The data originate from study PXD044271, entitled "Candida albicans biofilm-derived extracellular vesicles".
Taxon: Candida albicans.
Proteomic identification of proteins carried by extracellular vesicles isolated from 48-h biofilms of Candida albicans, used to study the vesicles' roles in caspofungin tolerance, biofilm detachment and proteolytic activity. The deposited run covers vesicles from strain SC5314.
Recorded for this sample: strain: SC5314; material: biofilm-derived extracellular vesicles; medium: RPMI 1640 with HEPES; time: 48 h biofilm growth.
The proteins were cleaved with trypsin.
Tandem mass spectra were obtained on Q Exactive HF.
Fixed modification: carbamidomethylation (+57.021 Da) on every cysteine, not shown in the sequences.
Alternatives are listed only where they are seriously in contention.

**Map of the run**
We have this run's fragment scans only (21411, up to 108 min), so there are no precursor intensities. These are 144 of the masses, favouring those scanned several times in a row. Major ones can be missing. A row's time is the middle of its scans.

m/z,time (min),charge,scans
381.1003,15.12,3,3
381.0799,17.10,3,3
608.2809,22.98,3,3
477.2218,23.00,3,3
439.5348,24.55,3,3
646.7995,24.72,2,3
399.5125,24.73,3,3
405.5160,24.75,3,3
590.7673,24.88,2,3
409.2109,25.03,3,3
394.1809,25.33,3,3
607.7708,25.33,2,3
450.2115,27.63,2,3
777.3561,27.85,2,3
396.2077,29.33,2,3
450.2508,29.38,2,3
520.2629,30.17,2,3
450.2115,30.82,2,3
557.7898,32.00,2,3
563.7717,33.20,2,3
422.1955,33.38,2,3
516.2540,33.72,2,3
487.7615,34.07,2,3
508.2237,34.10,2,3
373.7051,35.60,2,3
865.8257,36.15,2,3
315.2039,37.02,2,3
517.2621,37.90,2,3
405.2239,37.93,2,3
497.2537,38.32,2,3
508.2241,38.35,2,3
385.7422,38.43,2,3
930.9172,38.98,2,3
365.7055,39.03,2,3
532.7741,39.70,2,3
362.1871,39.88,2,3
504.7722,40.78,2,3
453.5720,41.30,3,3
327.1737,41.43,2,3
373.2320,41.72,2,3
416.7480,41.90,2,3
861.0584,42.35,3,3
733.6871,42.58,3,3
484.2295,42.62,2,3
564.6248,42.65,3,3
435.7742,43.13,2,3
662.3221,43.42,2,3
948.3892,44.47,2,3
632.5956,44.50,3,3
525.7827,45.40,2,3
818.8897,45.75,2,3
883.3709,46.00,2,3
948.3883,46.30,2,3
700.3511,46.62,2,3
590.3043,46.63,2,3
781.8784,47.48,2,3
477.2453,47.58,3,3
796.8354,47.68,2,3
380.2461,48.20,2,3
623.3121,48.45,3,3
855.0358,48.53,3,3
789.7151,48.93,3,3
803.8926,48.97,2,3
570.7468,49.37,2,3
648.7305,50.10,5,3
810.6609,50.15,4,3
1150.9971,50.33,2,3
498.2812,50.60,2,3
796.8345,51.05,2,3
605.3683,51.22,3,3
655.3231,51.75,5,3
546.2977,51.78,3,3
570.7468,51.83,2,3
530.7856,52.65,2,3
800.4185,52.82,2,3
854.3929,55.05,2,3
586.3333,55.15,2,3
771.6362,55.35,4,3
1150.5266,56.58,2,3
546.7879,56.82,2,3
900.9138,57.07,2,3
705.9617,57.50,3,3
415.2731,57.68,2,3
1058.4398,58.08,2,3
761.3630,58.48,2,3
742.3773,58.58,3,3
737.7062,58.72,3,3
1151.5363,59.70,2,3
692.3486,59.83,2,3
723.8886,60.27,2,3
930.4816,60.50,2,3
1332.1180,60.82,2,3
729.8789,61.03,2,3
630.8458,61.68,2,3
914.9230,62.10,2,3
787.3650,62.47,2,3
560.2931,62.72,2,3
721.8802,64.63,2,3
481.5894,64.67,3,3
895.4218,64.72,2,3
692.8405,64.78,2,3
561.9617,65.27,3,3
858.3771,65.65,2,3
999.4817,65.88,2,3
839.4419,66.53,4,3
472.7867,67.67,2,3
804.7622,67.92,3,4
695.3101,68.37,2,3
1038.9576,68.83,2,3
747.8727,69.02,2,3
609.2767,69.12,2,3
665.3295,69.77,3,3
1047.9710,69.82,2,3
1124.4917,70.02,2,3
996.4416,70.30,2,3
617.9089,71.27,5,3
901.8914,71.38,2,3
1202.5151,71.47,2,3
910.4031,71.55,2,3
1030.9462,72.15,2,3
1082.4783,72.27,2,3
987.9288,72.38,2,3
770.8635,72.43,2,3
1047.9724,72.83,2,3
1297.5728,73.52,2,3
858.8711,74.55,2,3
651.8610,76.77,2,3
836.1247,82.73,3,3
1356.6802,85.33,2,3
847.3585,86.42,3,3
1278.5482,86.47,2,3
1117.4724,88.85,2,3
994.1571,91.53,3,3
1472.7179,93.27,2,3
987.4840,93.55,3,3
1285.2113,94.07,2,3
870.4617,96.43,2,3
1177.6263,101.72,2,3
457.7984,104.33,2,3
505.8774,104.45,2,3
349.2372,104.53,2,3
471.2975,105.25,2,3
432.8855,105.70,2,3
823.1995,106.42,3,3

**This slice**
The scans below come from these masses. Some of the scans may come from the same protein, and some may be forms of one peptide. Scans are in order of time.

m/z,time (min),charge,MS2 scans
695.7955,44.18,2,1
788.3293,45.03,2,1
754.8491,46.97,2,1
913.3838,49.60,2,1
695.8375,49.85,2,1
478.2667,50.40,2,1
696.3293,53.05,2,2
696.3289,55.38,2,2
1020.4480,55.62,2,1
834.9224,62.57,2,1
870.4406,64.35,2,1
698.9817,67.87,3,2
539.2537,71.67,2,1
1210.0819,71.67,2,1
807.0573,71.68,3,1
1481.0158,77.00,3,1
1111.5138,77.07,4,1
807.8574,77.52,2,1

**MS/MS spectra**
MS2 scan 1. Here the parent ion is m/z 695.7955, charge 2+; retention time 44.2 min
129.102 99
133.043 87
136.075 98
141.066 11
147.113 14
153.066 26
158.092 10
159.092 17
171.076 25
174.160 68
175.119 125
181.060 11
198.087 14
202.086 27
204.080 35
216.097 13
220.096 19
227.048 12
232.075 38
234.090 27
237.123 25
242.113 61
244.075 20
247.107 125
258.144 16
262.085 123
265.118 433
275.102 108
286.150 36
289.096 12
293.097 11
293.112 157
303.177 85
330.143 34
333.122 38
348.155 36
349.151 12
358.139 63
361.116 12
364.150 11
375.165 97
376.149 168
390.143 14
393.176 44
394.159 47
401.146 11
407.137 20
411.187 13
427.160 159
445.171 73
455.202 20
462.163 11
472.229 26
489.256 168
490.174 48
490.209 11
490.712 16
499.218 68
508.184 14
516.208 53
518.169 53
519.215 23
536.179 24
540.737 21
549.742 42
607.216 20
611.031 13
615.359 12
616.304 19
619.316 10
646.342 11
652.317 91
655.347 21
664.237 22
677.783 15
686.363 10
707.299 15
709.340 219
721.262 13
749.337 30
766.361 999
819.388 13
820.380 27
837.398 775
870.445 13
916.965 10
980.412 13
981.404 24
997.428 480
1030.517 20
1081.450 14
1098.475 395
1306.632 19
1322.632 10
Ion assignments: y1+ at 175.119 | y2+ at 303.177 | y3+ at 489.256 | y4+ at 652.317 | y5+ at 709.340 | y6+ at 766.361 | y7+ at 837.398 | y8+ at 997.428 | y8++ at 499.218 | y9+ at 1098.475 | y9++ at 549.742 | b2+ at 293.112 | b3+ at 394.159 | y1-NH3+ at 158.092 | y2-NH3+ at 286.150 | y3-NH3+ at 472.229 | y6-NH3+ at 749.337 | y9-NH3+ at 1081.450 | y9-H2O++ at 540.737 | b2-H2O+ at 275.102 | b3-H2O+ at 376.149 | b4-H2O+ at 536.179 | b5-H2O+ at 607.216 | b6-H2O+ at 664.237 | b7-H2O+ at 721.262 | a2+ at 265.118 | internal CA-CO at 204.080 | internal CA at 232.075 | internal TC-CO at 234.090 | internal TC-H2O at 244.075 | internal TC at 262.085 | internal CAG at 289.096 | internal TCA at 333.122 | internal AGGY at 349.151 | internal TCAG at 390.143 | immonium C(cam) at 133.043 | immonium Y at 136.075 | immonium W at 159.092
Proposed sequence: EYTCAGGYWQR, 99%

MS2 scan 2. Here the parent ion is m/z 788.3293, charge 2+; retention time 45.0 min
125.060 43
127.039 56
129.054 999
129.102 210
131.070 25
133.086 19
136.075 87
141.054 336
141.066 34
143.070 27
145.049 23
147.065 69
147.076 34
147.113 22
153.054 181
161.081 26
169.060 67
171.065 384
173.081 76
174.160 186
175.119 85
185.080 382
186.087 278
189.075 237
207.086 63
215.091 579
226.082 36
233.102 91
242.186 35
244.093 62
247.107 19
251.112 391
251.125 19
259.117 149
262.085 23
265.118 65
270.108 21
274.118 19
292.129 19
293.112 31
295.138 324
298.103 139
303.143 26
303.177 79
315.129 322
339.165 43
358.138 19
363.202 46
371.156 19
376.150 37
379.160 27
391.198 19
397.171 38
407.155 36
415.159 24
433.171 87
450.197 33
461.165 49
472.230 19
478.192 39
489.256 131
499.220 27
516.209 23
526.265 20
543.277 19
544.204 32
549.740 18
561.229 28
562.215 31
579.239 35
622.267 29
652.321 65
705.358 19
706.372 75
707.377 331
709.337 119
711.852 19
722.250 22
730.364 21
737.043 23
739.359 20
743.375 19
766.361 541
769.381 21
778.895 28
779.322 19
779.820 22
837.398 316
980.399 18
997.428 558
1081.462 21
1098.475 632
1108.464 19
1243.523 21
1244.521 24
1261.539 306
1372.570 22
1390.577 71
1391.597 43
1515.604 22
Relative to scan 1, this peptide measures about 185.07 Da heavier. Shared peaks include scan 1's y4+, y5+, y6+, y7+, y8+, y8++, y9+ and y9++. Shifted by that mass: that scan's b2+ to 478.192 (b4+ here), b3+ to 579.239 (b5+ here).
Ion assignments: y1+ at 175.119 | y2+ at 303.177 | y3+ at 489.256 | y4+ at 652.321 | y5+ at 709.337 | y6+ at 766.361 | y7+ at 837.398 | y8+ at 997.428 | y8++ at 499.220 | y9+ at 1098.475 | y9++ at 549.740 | y10+ at 1261.539 | y11+ at 1390.577 | b2+ at 186.087 | b3+ at 315.129 | b4+ at 478.192 | b5+ at 579.239 | y3-NH3+ at 472.230 | y8-NH3+ at 980.399 | y10-H2O+ at 1243.523 | y10-NH3+ at 1244.521 | y10-H2O++ at 622.267 | y11-H2O+ at 1372.570 | b2-NH3+ at 169.060 | b3-NH3+ at 298.103 | b4-NH3+ at 461.165 | b5-H2O+ at 561.229 | b5-NH3+ at 562.215 | b6-NH3+ at 722.250 | a4+ at 450.197 | p-H2O++ at 779.322 | p-NH3++ at 779.820 | internal NEY at 407.155 | immonium Y at 136.075
Proposed sequence: ANEYTCAGGYWQR, 90%

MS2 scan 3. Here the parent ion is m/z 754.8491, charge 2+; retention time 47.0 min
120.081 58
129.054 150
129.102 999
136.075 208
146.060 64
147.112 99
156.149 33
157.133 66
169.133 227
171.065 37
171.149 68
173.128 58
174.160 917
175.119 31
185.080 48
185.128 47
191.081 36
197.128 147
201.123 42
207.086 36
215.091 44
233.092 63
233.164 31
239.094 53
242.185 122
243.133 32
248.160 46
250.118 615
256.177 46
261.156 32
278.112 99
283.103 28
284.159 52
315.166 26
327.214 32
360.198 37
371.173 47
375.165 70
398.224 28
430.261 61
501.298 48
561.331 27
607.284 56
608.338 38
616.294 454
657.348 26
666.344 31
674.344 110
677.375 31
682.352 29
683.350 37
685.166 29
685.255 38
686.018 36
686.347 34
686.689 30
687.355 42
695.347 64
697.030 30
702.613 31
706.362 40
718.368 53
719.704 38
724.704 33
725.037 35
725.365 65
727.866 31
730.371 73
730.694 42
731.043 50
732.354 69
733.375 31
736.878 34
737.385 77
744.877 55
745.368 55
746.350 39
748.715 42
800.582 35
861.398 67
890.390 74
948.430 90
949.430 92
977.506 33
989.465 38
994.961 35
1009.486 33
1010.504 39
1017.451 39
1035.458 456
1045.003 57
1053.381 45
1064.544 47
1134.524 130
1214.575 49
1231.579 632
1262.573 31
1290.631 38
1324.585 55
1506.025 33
Ion assignments: y1+ at 147.112 | y2+ at 248.160 | y6+ at 732.354 | y7+ at 861.398 | y8+ at 948.430 | y9+ at 1035.458 | y10+ at 1134.524 | y11+ at 1231.579 | y11++ at 616.294 | b2+ at 278.112 | b3+ at 375.165 | y1-H2O+ at 129.102 | y9-H2O+ at 1017.451 | y11-H2O++ at 607.284 | a2+ at 250.118 | internal PVS at 284.159 | immonium F at 120.081 | immonium Y at 136.075 | y8+ isotope at 949.430
Proposed sequence: NYPVSSESFSYTK, 99%

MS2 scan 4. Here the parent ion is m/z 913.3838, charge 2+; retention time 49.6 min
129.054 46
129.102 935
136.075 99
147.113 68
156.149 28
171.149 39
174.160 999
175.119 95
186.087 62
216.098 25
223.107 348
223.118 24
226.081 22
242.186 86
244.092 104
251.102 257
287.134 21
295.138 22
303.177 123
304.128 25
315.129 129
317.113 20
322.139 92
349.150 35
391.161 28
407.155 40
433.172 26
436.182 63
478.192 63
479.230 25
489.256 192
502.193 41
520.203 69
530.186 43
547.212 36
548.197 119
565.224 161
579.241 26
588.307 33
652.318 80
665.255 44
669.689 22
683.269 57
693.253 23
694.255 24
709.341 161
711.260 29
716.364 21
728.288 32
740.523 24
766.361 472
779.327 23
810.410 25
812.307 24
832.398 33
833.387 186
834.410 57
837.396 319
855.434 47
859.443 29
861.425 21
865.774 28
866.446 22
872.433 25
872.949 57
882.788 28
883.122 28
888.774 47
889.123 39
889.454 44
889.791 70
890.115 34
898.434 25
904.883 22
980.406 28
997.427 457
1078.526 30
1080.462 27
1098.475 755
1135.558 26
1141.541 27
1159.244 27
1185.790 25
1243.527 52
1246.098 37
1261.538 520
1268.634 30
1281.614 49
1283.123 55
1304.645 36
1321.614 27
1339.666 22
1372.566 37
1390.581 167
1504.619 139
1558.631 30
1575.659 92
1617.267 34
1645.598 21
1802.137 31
Relative to scan 2, the neutral mass is about 250.11 Da heavier. Shared peaks include that scan's y4+, y5+, y6+, y7+, y8+, y9+, y10+ and y11+. Shifted by that mass: that scan's b3+ to 565.224 (b5+ here), b4+ to 728.288 (b6+ here).
Ion assignments: y1+ at 175.119 | y2+ at 303.177 | y3+ at 489.256 | y4+ at 652.318 | y5+ at 709.341 | y6+ at 766.361 | y7+ at 837.396 | y8+ at 997.427 | y9+ at 1098.475 | y10+ at 1261.538 | y11+ at 1390.581 | y12+ at 1504.619 | y13+ at 1575.659 | b2+ at 251.102 | b3+ at 322.139 | b4+ at 436.182 | b5+ at 565.224 | b6+ at 728.288 | y8-NH3+ at 980.406 | y9-H2O+ at 1080.462 | y10-H2O+ at 1243.527 | y11-H2O+ at 1372.566 | y13-NH3+ at 1558.631 | y13-H2O++ at 779.327 | b3-H2O+ at 304.128 | b5-H2O+ at 547.212 | b5-NH3+ at 548.197 | b6-NH3+ at 711.260 | b7-NH3+ at 812.307 | a2+ at 223.107 | internal AN at 186.087 | internal NE-CO at 216.098 | internal NE-H2O at 226.081 | internal NE at 244.092 | internal ANE at 315.129 | internal YAN at 349.150 | internal NEY at 407.155 | internal YANE at 478.192 | immonium Y at 136.075
Proposed sequence: SYANEYTCAGGYWQR, 99%

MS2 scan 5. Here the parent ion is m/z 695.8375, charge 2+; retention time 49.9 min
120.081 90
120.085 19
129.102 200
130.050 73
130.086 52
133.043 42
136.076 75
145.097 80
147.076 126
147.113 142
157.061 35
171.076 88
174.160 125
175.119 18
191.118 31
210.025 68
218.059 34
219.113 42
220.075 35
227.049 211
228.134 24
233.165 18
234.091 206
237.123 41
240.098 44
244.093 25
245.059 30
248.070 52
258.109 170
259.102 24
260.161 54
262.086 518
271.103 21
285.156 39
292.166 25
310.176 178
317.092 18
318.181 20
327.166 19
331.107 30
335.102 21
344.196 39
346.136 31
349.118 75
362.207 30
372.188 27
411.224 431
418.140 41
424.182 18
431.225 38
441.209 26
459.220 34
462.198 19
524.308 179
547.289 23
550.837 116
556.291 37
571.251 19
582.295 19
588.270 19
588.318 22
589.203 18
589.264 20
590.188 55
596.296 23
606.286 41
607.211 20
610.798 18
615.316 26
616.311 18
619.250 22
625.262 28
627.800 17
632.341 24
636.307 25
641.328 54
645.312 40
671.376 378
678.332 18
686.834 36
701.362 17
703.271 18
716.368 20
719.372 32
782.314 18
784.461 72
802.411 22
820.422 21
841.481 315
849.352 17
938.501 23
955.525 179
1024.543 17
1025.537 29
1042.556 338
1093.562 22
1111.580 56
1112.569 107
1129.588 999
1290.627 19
Ion assignments: y1+ at 147.113 | y2+ at 310.176 | y3+ at 411.224 | y4+ at 524.308 | y5+ at 671.376 | y6+ at 784.461 | y7+ at 841.481 | y8+ at 955.525 | y9+ at 1042.556 | y10+ at 1129.588 | y11++ at 645.312 | b2+ at 262.086 | b3+ at 349.118 | b6+ at 607.211 | y1-H2O+ at 129.102 | y1-NH3+ at 130.086 | y2-H2O+ at 292.166 | y8-NH3+ at 938.501 | y9-H2O+ at 1024.543 | y9-NH3+ at 1025.537 | y10-H2O+ at 1111.580 | y10-NH3+ at 1112.569 | y10-H2O++ at 556.291 | y11-H2O++ at 636.307 | b3-H2O+ at 331.107 | b4-H2O+ at 418.140 | b6-H2O+ at 589.203 | b6-NH3+ at 590.188 | b7-NH3+ at 703.271 | b8-H2O+ at 849.352 | a2+ at 234.091 | p-H2O++ at 686.834 | internal CS-CO at 220.075 | internal CS at 248.070 | internal SNG at 259.102 | internal NGI at 285.156 | internal CSS-H2O at 317.092 | internal GIF at 318.181 | internal CSS at 335.102 | internal FIT-H2O at 344.196 | internal SSNG at 346.136 | internal FIT at 362.207 | internal SNGI at 372.188 | immonium F at 120.081 | immonium C(cam) at 133.043 | immonium Y at 136.076
Proposed sequence: TCSSNGIFITYK, 99%

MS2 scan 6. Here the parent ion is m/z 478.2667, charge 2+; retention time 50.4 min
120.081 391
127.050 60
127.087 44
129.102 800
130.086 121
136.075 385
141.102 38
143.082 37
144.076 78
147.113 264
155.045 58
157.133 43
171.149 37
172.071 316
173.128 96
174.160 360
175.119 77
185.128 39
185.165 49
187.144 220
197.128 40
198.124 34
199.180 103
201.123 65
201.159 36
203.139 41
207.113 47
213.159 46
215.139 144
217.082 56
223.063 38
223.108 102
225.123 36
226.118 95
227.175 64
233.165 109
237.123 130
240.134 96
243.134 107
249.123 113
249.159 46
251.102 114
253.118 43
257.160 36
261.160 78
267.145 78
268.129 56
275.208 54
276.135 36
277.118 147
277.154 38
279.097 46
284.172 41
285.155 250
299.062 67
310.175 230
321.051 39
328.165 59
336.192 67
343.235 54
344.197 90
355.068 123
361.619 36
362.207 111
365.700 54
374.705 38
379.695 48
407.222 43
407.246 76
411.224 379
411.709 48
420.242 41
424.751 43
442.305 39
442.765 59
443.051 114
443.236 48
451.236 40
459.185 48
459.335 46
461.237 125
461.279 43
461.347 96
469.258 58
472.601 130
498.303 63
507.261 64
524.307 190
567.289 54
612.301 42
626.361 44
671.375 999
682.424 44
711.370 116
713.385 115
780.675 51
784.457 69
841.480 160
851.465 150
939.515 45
Relative to scan 5, the neutral mass is about 435.14 Da lighter. Recurring here: that scan's y1+, y2+, y3+, y4+, y5+, y6+ and y7+. Shifted by that mass: scan 5's b6+ to 172.071 (b2+ here).
Ion assignments: y1+ at 147.113 | y2+ at 310.175 | y3+ at 411.224 | y4+ at 524.307 | y5+ at 671.375 | y5++ at 336.192 | y6+ at 784.457 | y7+ at 841.480 | b2+ at 172.071 | b3+ at 285.155 | y1-H2O+ at 129.102 | y1-NH3+ at 130.086 | b2-NH3+ at 155.045 | b3-H2O+ at 267.145 | b3-NH3+ at 268.129 | a2+ at 144.076 | a3+ at 257.160 | p-H2O++ at 469.258 | internal FIT-H2O at 344.197 | internal FIT at 362.207 | immonium F at 120.081 | immonium Y at 136.075
Proposed sequence: NGIFITYK, 99%

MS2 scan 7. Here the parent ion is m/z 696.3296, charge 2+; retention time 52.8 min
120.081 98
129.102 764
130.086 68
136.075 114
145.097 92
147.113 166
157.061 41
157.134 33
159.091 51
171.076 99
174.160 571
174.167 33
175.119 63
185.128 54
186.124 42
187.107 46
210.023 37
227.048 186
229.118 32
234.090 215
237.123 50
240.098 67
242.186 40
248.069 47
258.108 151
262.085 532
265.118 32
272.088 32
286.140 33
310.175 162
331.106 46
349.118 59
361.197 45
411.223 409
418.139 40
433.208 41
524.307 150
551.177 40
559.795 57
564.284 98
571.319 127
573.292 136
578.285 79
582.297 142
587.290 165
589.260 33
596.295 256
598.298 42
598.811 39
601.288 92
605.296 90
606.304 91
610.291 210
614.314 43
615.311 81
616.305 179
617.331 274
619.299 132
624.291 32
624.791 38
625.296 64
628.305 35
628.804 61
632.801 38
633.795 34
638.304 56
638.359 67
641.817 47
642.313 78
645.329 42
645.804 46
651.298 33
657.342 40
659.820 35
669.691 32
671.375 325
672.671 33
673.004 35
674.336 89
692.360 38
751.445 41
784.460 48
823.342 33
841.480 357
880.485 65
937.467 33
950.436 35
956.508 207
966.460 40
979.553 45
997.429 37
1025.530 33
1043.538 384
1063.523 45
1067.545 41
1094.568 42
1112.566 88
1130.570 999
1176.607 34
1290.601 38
Relative to scan 5, the neutral mass is about 0.98 Da heavier. Shared peaks include scan 5's b3+, y1+, y2+, y3+, y4+, y5+, y6+ and y7+. Moved by the same mass, divided by the ion's charge: scan 5's y8+ to 956.508, y9+ to 1043.538, y10+ to 1130.570, y11++ to 645.804.
Ion assignments: y1+ at 147.113 | y2+ at 310.175 | y3+ at 411.223 | y4+ at 524.307 | y5+ at 671.375 | y6+ at 784.460 | y7+ at 841.480 | y8+ at 956.508 | y9+ at 1043.538 | y10+ at 1130.570 | y11+ at 1290.601 | y11++ at 645.804 | b2+ at 262.085 | b3+ at 349.118 | b5+ at 551.177 | y1-H2O+ at 129.102 | y1-NH3+ at 130.086 | y9-H2O+ at 1025.530 | y10-H2O+ at 1112.566 | b3-H2O+ at 331.106 | b4-H2O+ at 418.139 | a2+ at 234.090 | internal TY-CO at 237.123 | internal CS at 248.069 | internal TY at 265.118 | internal N(+0.98)GI at 286.140 | internal N(+0.98)GIF at 433.208 | immonium F at 120.081 | immonium Y at 136.075
Proposed sequence: TCSSN(+0.98)GIFITYK, 99%

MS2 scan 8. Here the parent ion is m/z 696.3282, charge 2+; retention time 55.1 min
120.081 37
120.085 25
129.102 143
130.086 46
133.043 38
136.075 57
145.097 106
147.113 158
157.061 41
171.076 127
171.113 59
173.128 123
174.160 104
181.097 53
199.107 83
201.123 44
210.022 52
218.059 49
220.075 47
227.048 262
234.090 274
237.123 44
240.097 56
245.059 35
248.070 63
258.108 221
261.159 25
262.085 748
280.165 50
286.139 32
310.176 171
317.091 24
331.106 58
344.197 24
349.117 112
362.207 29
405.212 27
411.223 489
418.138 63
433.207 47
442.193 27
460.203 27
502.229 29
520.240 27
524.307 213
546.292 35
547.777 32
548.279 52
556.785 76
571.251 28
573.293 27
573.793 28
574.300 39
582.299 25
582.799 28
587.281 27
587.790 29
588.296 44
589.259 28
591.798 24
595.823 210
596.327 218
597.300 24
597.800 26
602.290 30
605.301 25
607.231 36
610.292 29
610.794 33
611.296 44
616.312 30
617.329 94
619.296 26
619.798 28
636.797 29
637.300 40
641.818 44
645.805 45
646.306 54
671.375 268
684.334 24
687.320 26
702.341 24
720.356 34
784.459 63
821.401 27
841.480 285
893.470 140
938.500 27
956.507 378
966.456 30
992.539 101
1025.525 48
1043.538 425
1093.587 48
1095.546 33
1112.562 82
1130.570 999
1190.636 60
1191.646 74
Same precursor as scan 7, but 2 min later. The peaks in common include that scan's y4+, y5+, y6+, y7+, y8+, y9+, y10+ and y11++.
Ion assignments: y1+ at 147.113 | y2+ at 310.176 | y3+ at 411.223 | y4+ at 524.307 | y5+ at 671.375 | y6+ at 784.459 | y7+ at 841.480 | y8+ at 956.507 | y9+ at 1043.538 | y10+ at 1130.570 | y11++ at 645.805 | b2+ at 262.085 | b3+ at 349.117 | y1-H2O+ at 129.102 | y1-NH3+ at 130.086 | y8-H2O+ at 938.500 | y9-H2O+ at 1025.525 | y10-H2O+ at 1112.562 | y10-H2O++ at 556.785 | y11-H2O++ at 636.797 | b3-H2O+ at 331.106 | b4-H2O+ at 418.138 | a2+ at 234.090 | p-H2O++ at 687.320 | internal GI at 171.113 | internal CS-CO at 220.075 | internal CS at 248.070 | internal IF at 261.159 | internal N(+0.98)GI at 286.139 | internal FIT-H2O at 344.197 | internal FIT at 362.207 | internal N(+0.98)GIF at 433.207 | immonium F at 120.081 | immonium C(cam) at 133.043 | immonium Y at 136.075 | y11-H2O++ isotope at 637.300 | y11++ isotope at 646.306
Proposed sequence: TCSSN(+0.98)GIFITYK, 99%

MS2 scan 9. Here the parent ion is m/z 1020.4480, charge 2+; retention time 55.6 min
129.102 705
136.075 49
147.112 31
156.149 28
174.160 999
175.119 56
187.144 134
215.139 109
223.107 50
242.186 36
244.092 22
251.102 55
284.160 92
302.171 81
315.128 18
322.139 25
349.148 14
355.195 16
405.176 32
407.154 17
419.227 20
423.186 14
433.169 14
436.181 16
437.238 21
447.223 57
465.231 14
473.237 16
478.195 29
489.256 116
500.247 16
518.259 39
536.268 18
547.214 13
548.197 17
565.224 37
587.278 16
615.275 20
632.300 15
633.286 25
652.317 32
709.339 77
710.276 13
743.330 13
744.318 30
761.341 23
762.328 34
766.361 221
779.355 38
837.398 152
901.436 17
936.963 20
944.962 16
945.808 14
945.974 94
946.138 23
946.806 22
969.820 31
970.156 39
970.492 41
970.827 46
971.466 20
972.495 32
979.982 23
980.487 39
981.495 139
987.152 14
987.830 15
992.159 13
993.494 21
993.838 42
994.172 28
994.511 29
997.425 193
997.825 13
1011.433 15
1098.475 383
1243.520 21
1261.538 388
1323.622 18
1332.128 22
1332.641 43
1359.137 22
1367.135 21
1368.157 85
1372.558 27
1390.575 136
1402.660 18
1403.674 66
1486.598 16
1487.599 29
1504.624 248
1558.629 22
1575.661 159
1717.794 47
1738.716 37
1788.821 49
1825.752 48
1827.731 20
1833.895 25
Against scan 4, the neutral mass is about 214.13 Da heavier. Shared peaks include that scan's y6+, y7+, y8+, y9+, y10+, y11+, y12+ and y13+. Moved by the same mass: that scan's b2+ to 465.231 (b4+ here), b3+ to 536.268 (b5+ here), b5+ to 779.355 (b7+ here).
Ion assignments: y1+ at 175.119 | y3+ at 489.256 | y4+ at 652.317 | y5+ at 709.339 | y6+ at 766.361 | y7+ at 837.398 | y8+ at 997.425 | y9+ at 1098.475 | y10+ at 1261.538 | y11+ at 1390.575 | y12+ at 1504.624 | y13+ at 1575.661 | y14+ at 1738.716 | y15+ at 1825.752 | b2+ at 215.139 | b3+ at 302.171 | b4+ at 465.231 | b5+ at 536.268 | b7+ at 779.355 | y10-H2O+ at 1243.520 | y11-H2O+ at 1372.558 | y12-NH3+ at 1487.599 | y13-NH3+ at 1558.629 | b3-H2O+ at 284.160 | b4-H2O+ at 447.223 | b5-H2O+ at 518.259 | b6-H2O+ at 632.300 | b6-NH3+ at 633.286 | b7-H2O+ at 761.341 | b7-NH3+ at 762.328 | a2+ at 187.144 | a4+ at 437.238 | p-H2O++ at 1011.433 | internal SY-CO at 223.107 | internal NE at 244.092 | internal SY at 251.102 | internal ANE at 315.128 | internal SYA at 322.139 | internal YAN at 349.148 | internal NEY at 407.154 | internal SYAN at 436.181 | internal YANE at 478.195 | immonium Y at 136.075
Proposed sequence: TLSYANEYTCAGGYWQR, 99%

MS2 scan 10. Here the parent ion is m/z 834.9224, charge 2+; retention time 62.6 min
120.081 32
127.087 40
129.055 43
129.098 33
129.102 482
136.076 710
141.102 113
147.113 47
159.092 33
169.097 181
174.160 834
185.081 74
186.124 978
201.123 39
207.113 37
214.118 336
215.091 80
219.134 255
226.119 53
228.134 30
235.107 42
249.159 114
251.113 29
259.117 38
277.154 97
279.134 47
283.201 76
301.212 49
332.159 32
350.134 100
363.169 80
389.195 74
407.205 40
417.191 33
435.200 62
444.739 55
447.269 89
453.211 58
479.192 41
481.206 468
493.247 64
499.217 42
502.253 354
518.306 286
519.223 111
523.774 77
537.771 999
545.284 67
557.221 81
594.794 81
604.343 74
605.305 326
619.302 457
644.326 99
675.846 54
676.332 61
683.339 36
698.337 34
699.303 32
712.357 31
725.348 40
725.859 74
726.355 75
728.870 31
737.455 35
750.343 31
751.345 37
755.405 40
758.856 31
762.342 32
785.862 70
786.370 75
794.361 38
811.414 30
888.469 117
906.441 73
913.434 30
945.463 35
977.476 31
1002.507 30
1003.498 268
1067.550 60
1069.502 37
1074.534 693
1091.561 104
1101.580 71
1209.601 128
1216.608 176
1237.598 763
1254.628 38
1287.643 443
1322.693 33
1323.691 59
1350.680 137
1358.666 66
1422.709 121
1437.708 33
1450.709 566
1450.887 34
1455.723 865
Ion assignments: y2+ at 219.134 | y9+ at 1067.550 | y12+ at 1358.666 | y13+ at 1455.723 | b2+ at 214.118 | b9+ at 1002.507 | b10+ at 1101.580 | b11+ at 1216.608 | b12+ at 1287.643 | b12++ at 644.326 | b13+ at 1450.709 | b13++ at 725.859 | y2-H2O+ at 201.123 | y13-H2O+ at 1437.708 | b9-NH3++ at 493.247 | a2+ at 186.124 | a13+ at 1422.709 | internal PAG at 226.119 | internal DAY at 350.134 | internal PAGYR at 545.284 | immonium F at 120.081 | immonium Y at 136.076 | b13++ isotope at 726.355
Proposed sequence: NVPAGYRPFVDAYIS, 99%

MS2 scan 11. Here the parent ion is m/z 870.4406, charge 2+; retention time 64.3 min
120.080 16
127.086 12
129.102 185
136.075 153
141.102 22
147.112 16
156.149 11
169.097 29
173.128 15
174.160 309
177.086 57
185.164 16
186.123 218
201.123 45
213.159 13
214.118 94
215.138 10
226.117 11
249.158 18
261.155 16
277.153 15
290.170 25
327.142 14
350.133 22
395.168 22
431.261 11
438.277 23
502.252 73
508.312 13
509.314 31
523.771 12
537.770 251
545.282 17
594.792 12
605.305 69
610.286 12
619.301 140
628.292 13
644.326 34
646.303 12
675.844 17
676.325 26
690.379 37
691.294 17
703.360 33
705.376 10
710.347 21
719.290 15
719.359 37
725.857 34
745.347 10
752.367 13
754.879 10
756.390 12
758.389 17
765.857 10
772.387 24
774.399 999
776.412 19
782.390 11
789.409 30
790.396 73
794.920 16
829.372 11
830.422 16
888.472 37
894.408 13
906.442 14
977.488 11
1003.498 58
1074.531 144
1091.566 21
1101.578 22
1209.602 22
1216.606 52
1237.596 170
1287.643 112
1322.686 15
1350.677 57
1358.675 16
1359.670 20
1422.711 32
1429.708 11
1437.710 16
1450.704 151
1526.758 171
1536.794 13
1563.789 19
Against scan 10, this peptide measures about 71.04 Da heavier. Shared peaks include that scan's b2+, b10+, b11+, b12+, b12++, b13+ and b13++. Shifted by that mass: that scan's y2+ to 290.170 (y3+ here), y12+ to 1429.708 (y13+ here), y13+ to 1526.758 (y14+ here).
Ion assignments: y2+ at 177.086 | y3+ at 290.170 | y12+ at 1358.675 | y13+ at 1429.708 | y14+ at 1526.758 | b2+ at 214.118 | b7+ at 758.389 | b10+ at 1101.578 | b11+ at 1216.606 | b12+ at 1287.643 | b12++ at 644.326 | b13+ at 1450.704 | b13++ at 725.857 | b14+ at 1563.789 | y14-H2O++ at 754.879 | a2+ at 186.123 | a13+ at 1422.711 | internal PAG at 226.117 | internal DAY at 350.133 | internal PAGYR at 545.282 | immonium F at 120.080 | immonium Y at 136.075 | y12+ isotope at 1359.670
Proposed sequence: NVPAGYRPFVDAYISA, 99%

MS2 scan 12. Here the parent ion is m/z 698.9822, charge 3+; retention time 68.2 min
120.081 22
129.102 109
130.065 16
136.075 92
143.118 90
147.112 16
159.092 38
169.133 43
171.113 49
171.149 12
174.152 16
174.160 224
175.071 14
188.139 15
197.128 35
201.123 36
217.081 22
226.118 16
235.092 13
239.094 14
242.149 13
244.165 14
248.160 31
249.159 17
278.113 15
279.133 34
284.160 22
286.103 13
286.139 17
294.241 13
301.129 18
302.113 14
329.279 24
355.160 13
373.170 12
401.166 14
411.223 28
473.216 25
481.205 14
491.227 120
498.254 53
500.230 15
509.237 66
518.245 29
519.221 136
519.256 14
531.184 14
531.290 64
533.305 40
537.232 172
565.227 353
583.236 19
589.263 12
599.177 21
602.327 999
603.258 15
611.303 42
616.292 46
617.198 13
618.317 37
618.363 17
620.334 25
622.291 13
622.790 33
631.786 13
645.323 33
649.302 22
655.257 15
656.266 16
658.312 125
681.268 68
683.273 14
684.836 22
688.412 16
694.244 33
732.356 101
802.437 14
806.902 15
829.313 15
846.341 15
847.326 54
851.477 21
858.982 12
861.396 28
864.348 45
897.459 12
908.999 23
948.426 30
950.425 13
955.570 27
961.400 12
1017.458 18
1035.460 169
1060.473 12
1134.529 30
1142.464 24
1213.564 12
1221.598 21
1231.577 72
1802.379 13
Compared with scan 3, this peptide measures about 586.24 Da heavier. Shared peaks include scan 3's y2+, y6+, y7+, y8+, y9+, y10+, y11+ and y11++. Moved by the same mass: that scan's b2+ to 864.348 (b7+ here), b3+ to 961.400 (b8+ here).
Ion assignments: y1+ at 147.112 | y2+ at 248.160 | y3+ at 411.223 | y4+ at 498.254 | y5+ at 645.323 | y6+ at 732.356 | y7+ at 861.396 | y8+ at 948.426 | y9+ at 1035.460 | y10+ at 1134.529 | y11+ at 1231.577 | y11++ at 616.292 | b2+ at 171.113 | b3+ at 286.139 | b4+ at 401.166 | b7+ at 864.348 | b8+ at 961.400 | b9+ at 1060.473 | y1-H2O+ at 129.102 | y9-H2O+ at 1017.458 | y11-H2O+ at 1213.564 | b6-H2O+ at 683.273 | b7-H2O+ at 846.341 | b7-NH3+ at 847.326 | a2+ at 143.118 | a4+ at 373.170 | internal PVS at 284.160 | internal PVSSE at 500.230 | internal N(+0.98)DWN at 531.184 | immonium F at 120.081 | immonium Y at 136.075 | immonium W at 159.092
Proposed sequence: GLN(+0.98)DWNYPVSSESFSYTK, 98%

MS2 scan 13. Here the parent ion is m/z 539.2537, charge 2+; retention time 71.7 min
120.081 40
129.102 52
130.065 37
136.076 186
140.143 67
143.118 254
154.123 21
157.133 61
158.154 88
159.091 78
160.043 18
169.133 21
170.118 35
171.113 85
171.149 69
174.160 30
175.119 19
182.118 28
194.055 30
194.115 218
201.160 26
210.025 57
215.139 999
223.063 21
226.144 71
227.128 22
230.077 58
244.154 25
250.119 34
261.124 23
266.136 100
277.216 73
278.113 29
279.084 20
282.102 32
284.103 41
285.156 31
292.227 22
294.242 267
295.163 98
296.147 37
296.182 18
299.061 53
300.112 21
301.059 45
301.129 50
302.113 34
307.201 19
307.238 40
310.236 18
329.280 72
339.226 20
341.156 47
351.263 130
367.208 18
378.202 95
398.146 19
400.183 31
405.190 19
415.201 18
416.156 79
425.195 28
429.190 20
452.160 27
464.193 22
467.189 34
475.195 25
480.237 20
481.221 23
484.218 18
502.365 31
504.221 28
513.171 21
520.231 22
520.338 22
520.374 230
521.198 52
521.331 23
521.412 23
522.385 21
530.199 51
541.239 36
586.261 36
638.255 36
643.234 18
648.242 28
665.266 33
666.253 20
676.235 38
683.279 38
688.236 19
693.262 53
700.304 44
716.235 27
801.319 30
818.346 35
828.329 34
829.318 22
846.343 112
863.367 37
Ion assignments: y2+ at 215.139 | y3+ at 378.202 | b2+ at 171.113 | b3+ at 285.156 | b4+ at 400.183 | b5+ at 586.261 | b6+ at 700.304 | b7+ at 863.367 | b6-NH3+ at 683.279 | b7-NH3+ at 846.343 | a2+ at 143.118 | internal NDW at 416.156 | internal WNY at 464.193 | internal NDWN at 530.199 | immonium Y at 136.076 | immonium W at 159.091
Proposed sequence: GLNDWNYPV, 98%

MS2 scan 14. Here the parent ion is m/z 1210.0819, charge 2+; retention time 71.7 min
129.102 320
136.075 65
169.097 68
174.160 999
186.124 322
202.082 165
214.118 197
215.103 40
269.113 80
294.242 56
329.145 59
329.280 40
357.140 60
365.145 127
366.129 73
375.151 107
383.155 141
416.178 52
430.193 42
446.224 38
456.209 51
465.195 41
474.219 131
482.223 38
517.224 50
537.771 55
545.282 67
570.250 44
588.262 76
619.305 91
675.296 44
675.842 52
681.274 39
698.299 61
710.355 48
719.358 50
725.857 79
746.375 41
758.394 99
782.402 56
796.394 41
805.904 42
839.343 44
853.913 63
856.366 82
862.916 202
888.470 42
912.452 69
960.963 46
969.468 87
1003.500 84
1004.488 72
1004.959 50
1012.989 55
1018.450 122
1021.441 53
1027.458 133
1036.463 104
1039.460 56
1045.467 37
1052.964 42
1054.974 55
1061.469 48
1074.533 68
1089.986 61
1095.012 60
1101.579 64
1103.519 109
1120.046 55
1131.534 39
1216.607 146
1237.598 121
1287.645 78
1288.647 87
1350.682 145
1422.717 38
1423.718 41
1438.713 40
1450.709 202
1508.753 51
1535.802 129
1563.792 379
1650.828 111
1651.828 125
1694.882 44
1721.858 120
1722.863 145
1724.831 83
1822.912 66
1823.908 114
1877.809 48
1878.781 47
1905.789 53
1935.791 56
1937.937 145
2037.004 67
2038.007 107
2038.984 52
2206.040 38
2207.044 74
Compared with scan 11, the neutral mass is about 679.28 Da heavier. Shared peaks include scan 11's b2+, b7+, b10+, b11+, b12+, b13+, b13++ and b14+. Shifted by that mass: scan 11's y2+ to 856.366 (y8+ here), y14+ to 2206.040 (y20+ here).
Ion assignments: y2+ at 269.113 | y3+ at 383.155 | y4+ at 482.223 | y6+ at 698.299 | y8+ at 856.366 | y20+ at 2206.040 | y20++ at 1103.519 | b2+ at 214.118 | b7+ at 758.394 | b10+ at 1101.579 | b11+ at 1216.607 | b12+ at 1287.645 | b13+ at 1450.709 | b13++ at 725.857 | b14+ at 1563.792 | b14++ at 782.402 | b15+ at 1650.828 | b16+ at 1721.858 | b17+ at 1822.912 | b18+ at 1937.937 | b19+ at 2037.004 | y3-H2O+ at 365.145 | y3-NH3+ at 366.129 | y4-NH3+ at 465.195 | y6-NH3+ at 681.274 | y8-NH3+ at 839.343 | y20-NH3++ at 1095.012 | b18-NH3++ at 960.963 | a2+ at 186.124 | a13+ at 1422.717 | a14+ at 1535.802 | internal DVN at 329.145 | internal SATD at 375.151 | internal DVNS at 416.178 | internal TDVN at 430.193 | internal PAGYR at 545.282 | immonium Y at 136.075 | b12+ isotope at 1288.647 | a13+ isotope at 1423.718 | b15+ isotope at 1651.828 | b16+ isotope at 1722.863 | b17+ isotope at 1823.908 | b19+ isotope at 2038.007 | y20+ isotope at 2207.044
Proposed sequence: NVPAGYRPFVDAYISATDVNSY, 99%

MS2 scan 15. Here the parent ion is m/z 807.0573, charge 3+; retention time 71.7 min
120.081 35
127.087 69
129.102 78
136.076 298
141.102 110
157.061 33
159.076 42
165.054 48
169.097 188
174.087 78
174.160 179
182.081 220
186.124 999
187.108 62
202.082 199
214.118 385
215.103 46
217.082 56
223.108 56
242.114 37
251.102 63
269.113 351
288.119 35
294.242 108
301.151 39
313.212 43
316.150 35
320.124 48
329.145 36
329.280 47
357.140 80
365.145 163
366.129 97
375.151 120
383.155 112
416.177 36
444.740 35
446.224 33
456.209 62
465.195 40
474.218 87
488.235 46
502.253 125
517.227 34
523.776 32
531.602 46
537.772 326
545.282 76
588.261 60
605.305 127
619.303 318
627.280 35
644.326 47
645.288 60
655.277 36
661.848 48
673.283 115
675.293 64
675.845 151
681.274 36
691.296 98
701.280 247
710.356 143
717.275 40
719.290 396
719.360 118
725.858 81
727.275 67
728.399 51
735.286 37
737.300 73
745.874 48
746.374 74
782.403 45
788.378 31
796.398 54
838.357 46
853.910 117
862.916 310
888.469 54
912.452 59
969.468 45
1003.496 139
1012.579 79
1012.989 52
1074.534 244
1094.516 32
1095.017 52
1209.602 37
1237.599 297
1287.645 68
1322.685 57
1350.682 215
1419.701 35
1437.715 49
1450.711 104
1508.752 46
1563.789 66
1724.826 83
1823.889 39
The same neutral mass as scan 14, at another charge and at about the same time. Shared peaks include that scan's b2+, b12+, b13+, b13++, b14+, b14++, y2+ and y3+.
Ion assignments: y1+ at 182.081 | y2+ at 269.113 | y3+ at 383.155 | b2+ at 214.118 | b12+ at 1287.645 | b12++ at 644.326 | b13+ at 1450.711 | b13++ at 725.858 | b14+ at 1563.789 | b14++ at 782.403 | y2-H2O+ at 251.102 | y3-H2O+ at 365.145 | y3-NH3+ at 366.129 | y4-NH3+ at 465.195 | y6-NH3+ at 681.274 | y8-H2O+ at 838.357 | y20-H2O++ at 1094.516 | y20-NH3++ at 1095.017 | a2+ at 186.124 | internal ATD at 288.119 | internal VNS at 301.151 | internal TDV at 316.150 | internal DVN at 329.145 | internal SATD at 375.151 | internal DVNS at 416.177 | internal PAGYR at 545.282 | immonium F at 120.081 | immonium Y at 136.076
Proposed sequence: NVPAGYRPFVDAYISATDVNSY, 90%

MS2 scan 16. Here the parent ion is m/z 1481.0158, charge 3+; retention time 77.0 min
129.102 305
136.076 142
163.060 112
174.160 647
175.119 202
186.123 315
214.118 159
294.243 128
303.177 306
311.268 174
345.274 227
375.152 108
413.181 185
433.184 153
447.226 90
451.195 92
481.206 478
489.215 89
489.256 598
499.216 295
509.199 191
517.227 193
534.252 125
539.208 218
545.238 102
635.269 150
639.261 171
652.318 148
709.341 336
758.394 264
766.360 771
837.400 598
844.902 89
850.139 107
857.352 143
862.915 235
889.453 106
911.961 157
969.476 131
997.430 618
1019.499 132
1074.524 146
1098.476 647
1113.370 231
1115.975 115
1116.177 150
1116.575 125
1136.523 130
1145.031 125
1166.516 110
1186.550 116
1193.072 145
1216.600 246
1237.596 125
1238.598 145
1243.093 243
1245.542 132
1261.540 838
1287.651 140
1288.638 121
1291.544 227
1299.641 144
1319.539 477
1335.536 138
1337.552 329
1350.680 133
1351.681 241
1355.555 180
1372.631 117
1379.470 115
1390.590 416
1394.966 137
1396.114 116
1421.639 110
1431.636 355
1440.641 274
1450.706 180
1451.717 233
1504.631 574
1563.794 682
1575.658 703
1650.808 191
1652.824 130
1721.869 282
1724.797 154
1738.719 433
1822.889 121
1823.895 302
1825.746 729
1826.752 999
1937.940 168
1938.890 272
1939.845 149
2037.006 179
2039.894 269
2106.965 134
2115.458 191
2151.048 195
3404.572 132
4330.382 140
Ion assignments: y1+ at 175.119 | y2+ at 303.177 | y3+ at 489.256 | y4+ at 652.318 | y5+ at 709.341 | y6+ at 766.360 | y7+ at 837.400 | y8+ at 997.430 | y8++ at 499.216 | y9+ at 1098.476 | y10+ at 1261.540 | y11+ at 1390.590 | y12+ at 1504.631 | y13+ at 1575.658 | y14+ at 1738.719 | y15+ at 1825.746 | y17+ at 2039.894 | b2+ at 214.118 | b7+ at 758.394 | b11+ at 1216.600 | b12+ at 1287.651 | b13+ at 1450.706 | b14+ at 1563.794 | b15+ at 1650.808 | b16+ at 1721.869 | b17+ at 1822.889 | b17++ at 911.961 | b18+ at 1937.940 | b18++ at 969.476 | b19+ at 2037.006 | b20+ at 2151.048 | b23-NH3++ at 1243.093 | b24-NH3++ at 1299.641 | a2+ at 186.123 | internal SATD at 375.152 | immonium Y at 136.076 | b13+ isotope at 1451.717 | b17+ isotope at 1823.895 | y15+ isotope at 1826.752
Proposed sequence: NVPAGYRPFVDAYISATDVNSYTLSYANEYTCAGGYWQR selected as M+1, 98%

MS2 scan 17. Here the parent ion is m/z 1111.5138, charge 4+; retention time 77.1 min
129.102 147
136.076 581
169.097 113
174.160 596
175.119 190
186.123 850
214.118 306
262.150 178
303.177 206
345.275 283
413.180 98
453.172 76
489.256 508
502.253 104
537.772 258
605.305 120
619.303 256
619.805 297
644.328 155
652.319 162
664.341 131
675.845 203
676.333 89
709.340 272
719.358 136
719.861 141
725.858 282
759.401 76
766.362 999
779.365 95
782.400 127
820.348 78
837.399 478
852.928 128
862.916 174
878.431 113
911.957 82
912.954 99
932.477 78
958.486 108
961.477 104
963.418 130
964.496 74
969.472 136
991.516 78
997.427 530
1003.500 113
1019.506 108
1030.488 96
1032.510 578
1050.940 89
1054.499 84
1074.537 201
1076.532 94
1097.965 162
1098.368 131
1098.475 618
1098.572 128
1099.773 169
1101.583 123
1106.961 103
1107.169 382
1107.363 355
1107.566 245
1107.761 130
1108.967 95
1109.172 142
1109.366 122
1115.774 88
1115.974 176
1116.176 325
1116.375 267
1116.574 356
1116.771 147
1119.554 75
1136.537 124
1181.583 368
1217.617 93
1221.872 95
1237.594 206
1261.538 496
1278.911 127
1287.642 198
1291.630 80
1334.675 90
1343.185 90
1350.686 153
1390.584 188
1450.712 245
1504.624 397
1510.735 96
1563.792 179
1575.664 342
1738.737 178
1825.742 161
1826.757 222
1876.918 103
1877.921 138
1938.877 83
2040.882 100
Ion assignments: y1+ at 175.119 | y2+ at 303.177 | y3+ at 489.256 | y4+ at 652.319 | y5+ at 709.340 | y6+ at 766.362 | y7+ at 837.399 | y8+ at 997.427 | y9+ at 1098.475 | y10+ at 1261.538 | y11+ at 1390.584 | y12+ at 1504.624 | y13+ at 1575.664 | y14+ at 1738.737 | y15+ at 1825.742 | b2+ at 214.118 | b10+ at 1101.583 | b12+ at 1287.642 | b12++ at 644.328 | b13+ at 1450.712 | b13++ at 725.858 | b14+ at 1563.792 | b14++ at 782.400 | b17++ at 911.957 | b18++ at 969.472 | b16-NH3++ at 852.928 | a2+ at 186.123 | internal PA at 169.097 | immonium Y at 136.076 | y15+ isotope at 1826.757
Proposed sequence: NVPAGYRPFVDAYISATDVNSYTLSYANEYTCAGGYWQR selected as M+3, 90%; else NVPAGYRPFVDAYISATDVN(+0.98)SYTLSYANEYTCAGGYWQR selected as M+2, 10%
A deamidated peptide is hard to tell from a heavier isotope of the unmodified one.

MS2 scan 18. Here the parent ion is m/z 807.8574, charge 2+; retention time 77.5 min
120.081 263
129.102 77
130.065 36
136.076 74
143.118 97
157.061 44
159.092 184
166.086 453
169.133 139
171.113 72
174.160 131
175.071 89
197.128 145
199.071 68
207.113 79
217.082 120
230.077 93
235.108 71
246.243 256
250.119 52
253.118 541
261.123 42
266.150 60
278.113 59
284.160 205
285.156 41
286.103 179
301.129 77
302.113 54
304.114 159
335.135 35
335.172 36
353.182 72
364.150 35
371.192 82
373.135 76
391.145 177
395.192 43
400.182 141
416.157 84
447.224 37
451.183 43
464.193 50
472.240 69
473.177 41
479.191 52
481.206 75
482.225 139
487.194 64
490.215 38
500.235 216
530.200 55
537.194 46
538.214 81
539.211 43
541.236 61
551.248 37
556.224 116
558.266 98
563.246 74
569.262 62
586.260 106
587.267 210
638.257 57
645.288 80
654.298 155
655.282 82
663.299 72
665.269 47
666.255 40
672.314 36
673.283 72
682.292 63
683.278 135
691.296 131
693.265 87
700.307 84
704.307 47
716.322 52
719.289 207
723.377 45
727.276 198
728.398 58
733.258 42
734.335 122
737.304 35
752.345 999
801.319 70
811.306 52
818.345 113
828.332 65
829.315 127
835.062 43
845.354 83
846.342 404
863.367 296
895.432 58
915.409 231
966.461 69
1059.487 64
Compared with scan 13, this peptide measures about 537.21 Da heavier. Recurring here: that scan's b2+, b3+, b4+, b5+, b6+ and b7+. Shifted by that mass: scan 13's y2+ to 752.345 (y7+ here), y3+ to 915.409 (y8+ here).
Ion assignments: y1+ at 166.086 | y2+ at 253.118 | y5+ at 556.224 | y7+ at 752.345 | y8+ at 915.409 | b2+ at 171.113 | b3+ at 285.156 | b4+ at 400.182 | b5+ at 586.260 | b6+ at 700.307 | b7+ at 863.367 | b9+ at 1059.487 | y2-H2O+ at 235.108 | y3-H2O+ at 364.150 | y4-H2O+ at 451.183 | y5-H2O+ at 538.214 | y7-H2O+ at 734.335 | b6-H2O+ at 682.292 | b6-NH3+ at 683.278 | b7-H2O+ at 845.354 | b7-NH3+ at 846.342 | a2+ at 143.118 | a5+ at 558.266 | a6+ at 672.314 | internal SS-H2O at 157.061 | internal PV-CO at 169.133 | internal SS at 175.071 | internal PV at 197.128 | internal SE-H2O at 199.071 | internal SE at 217.082 | internal ND at 230.077 | internal NY-CO at 250.119 | internal YP at 261.123 | internal PVS-H2O at 266.150 | internal NY at 278.113 | internal PVS at 284.160 | internal SSE-H2O at 286.103 | internal WN at 301.129 | internal DW at 302.113 | internal SSE at 304.114 | internal PVSS at 371.192 | internal SSES at 391.145 | internal NDW at 416.157 | internal YPVS at 447.224 | internal WNY at 464.193 | internal PVSSE at 500.235 | internal NDWN at 530.200 | internal PVSSES at 587.267 | immonium F at 120.081 | immonium Y at 136.076 | immonium W at 159.092
Proposed sequence: GLNDWNYPVSSESF, 99%

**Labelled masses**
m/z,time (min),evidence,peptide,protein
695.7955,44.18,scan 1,EYTCAGGYWQR,ALS3
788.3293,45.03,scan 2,ANEYTCAGGYWQR,ALS3
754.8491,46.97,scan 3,NYPVSSESFSYTK,ALS3 (or a close relative)
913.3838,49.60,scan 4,SYANEYTCAGGYWQR,ALS3
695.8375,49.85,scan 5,TCSSNGIFITYK,ALS3
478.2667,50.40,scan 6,NGIFITYK,ALS3
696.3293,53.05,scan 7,TCSSN(+0.98)GIFITYK,ALS3
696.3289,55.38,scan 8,TCSSN(+0.98)GIFITYK,ALS3
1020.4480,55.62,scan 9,TLSYANEYTCAGGYWQR,ALS3
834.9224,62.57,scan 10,NVPAGYRPFVDAYIS,ALS3 (or a close relative)
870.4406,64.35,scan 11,NVPAGYRPFVDAYISA,ALS3 (or a close relative)
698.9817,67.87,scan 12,GLN(+0.98)DWNYPVSSESFSYTK,ALS3 (or a close relative)
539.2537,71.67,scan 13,GLNDWNYPV,ALS3 (or a close relative)
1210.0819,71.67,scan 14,NVPAGYRPFVDAYISATDVNSY,ALS3
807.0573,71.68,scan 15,NVPAGYRPFVDAYISATDVNSY,ALS3
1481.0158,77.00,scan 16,NVPAGYRPFVDAYISATDVNSYTLSYANEYTCAGGYWQR selected as M+1,ALS3
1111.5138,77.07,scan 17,NVPAGYRPFVDAYISATDVNSYTLSYANEYTCAGGYWQR selected as M+3,ALS3
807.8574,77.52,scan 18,GLNDWNYPVSSESF,ALS3 (or a close relative)

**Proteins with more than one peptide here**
- Scans 1, 2, 3, 4, 5, 6, 7, 8, 9, 10, 11, 12, 13, 14, 15, 16, 17 and 18: 14 peptides of Agglutinin-like protein 3 (ALS3, Q59L12). These scans cover residues 237-305 of its 1155 residues. 6 of the peptides could also come from a close relative.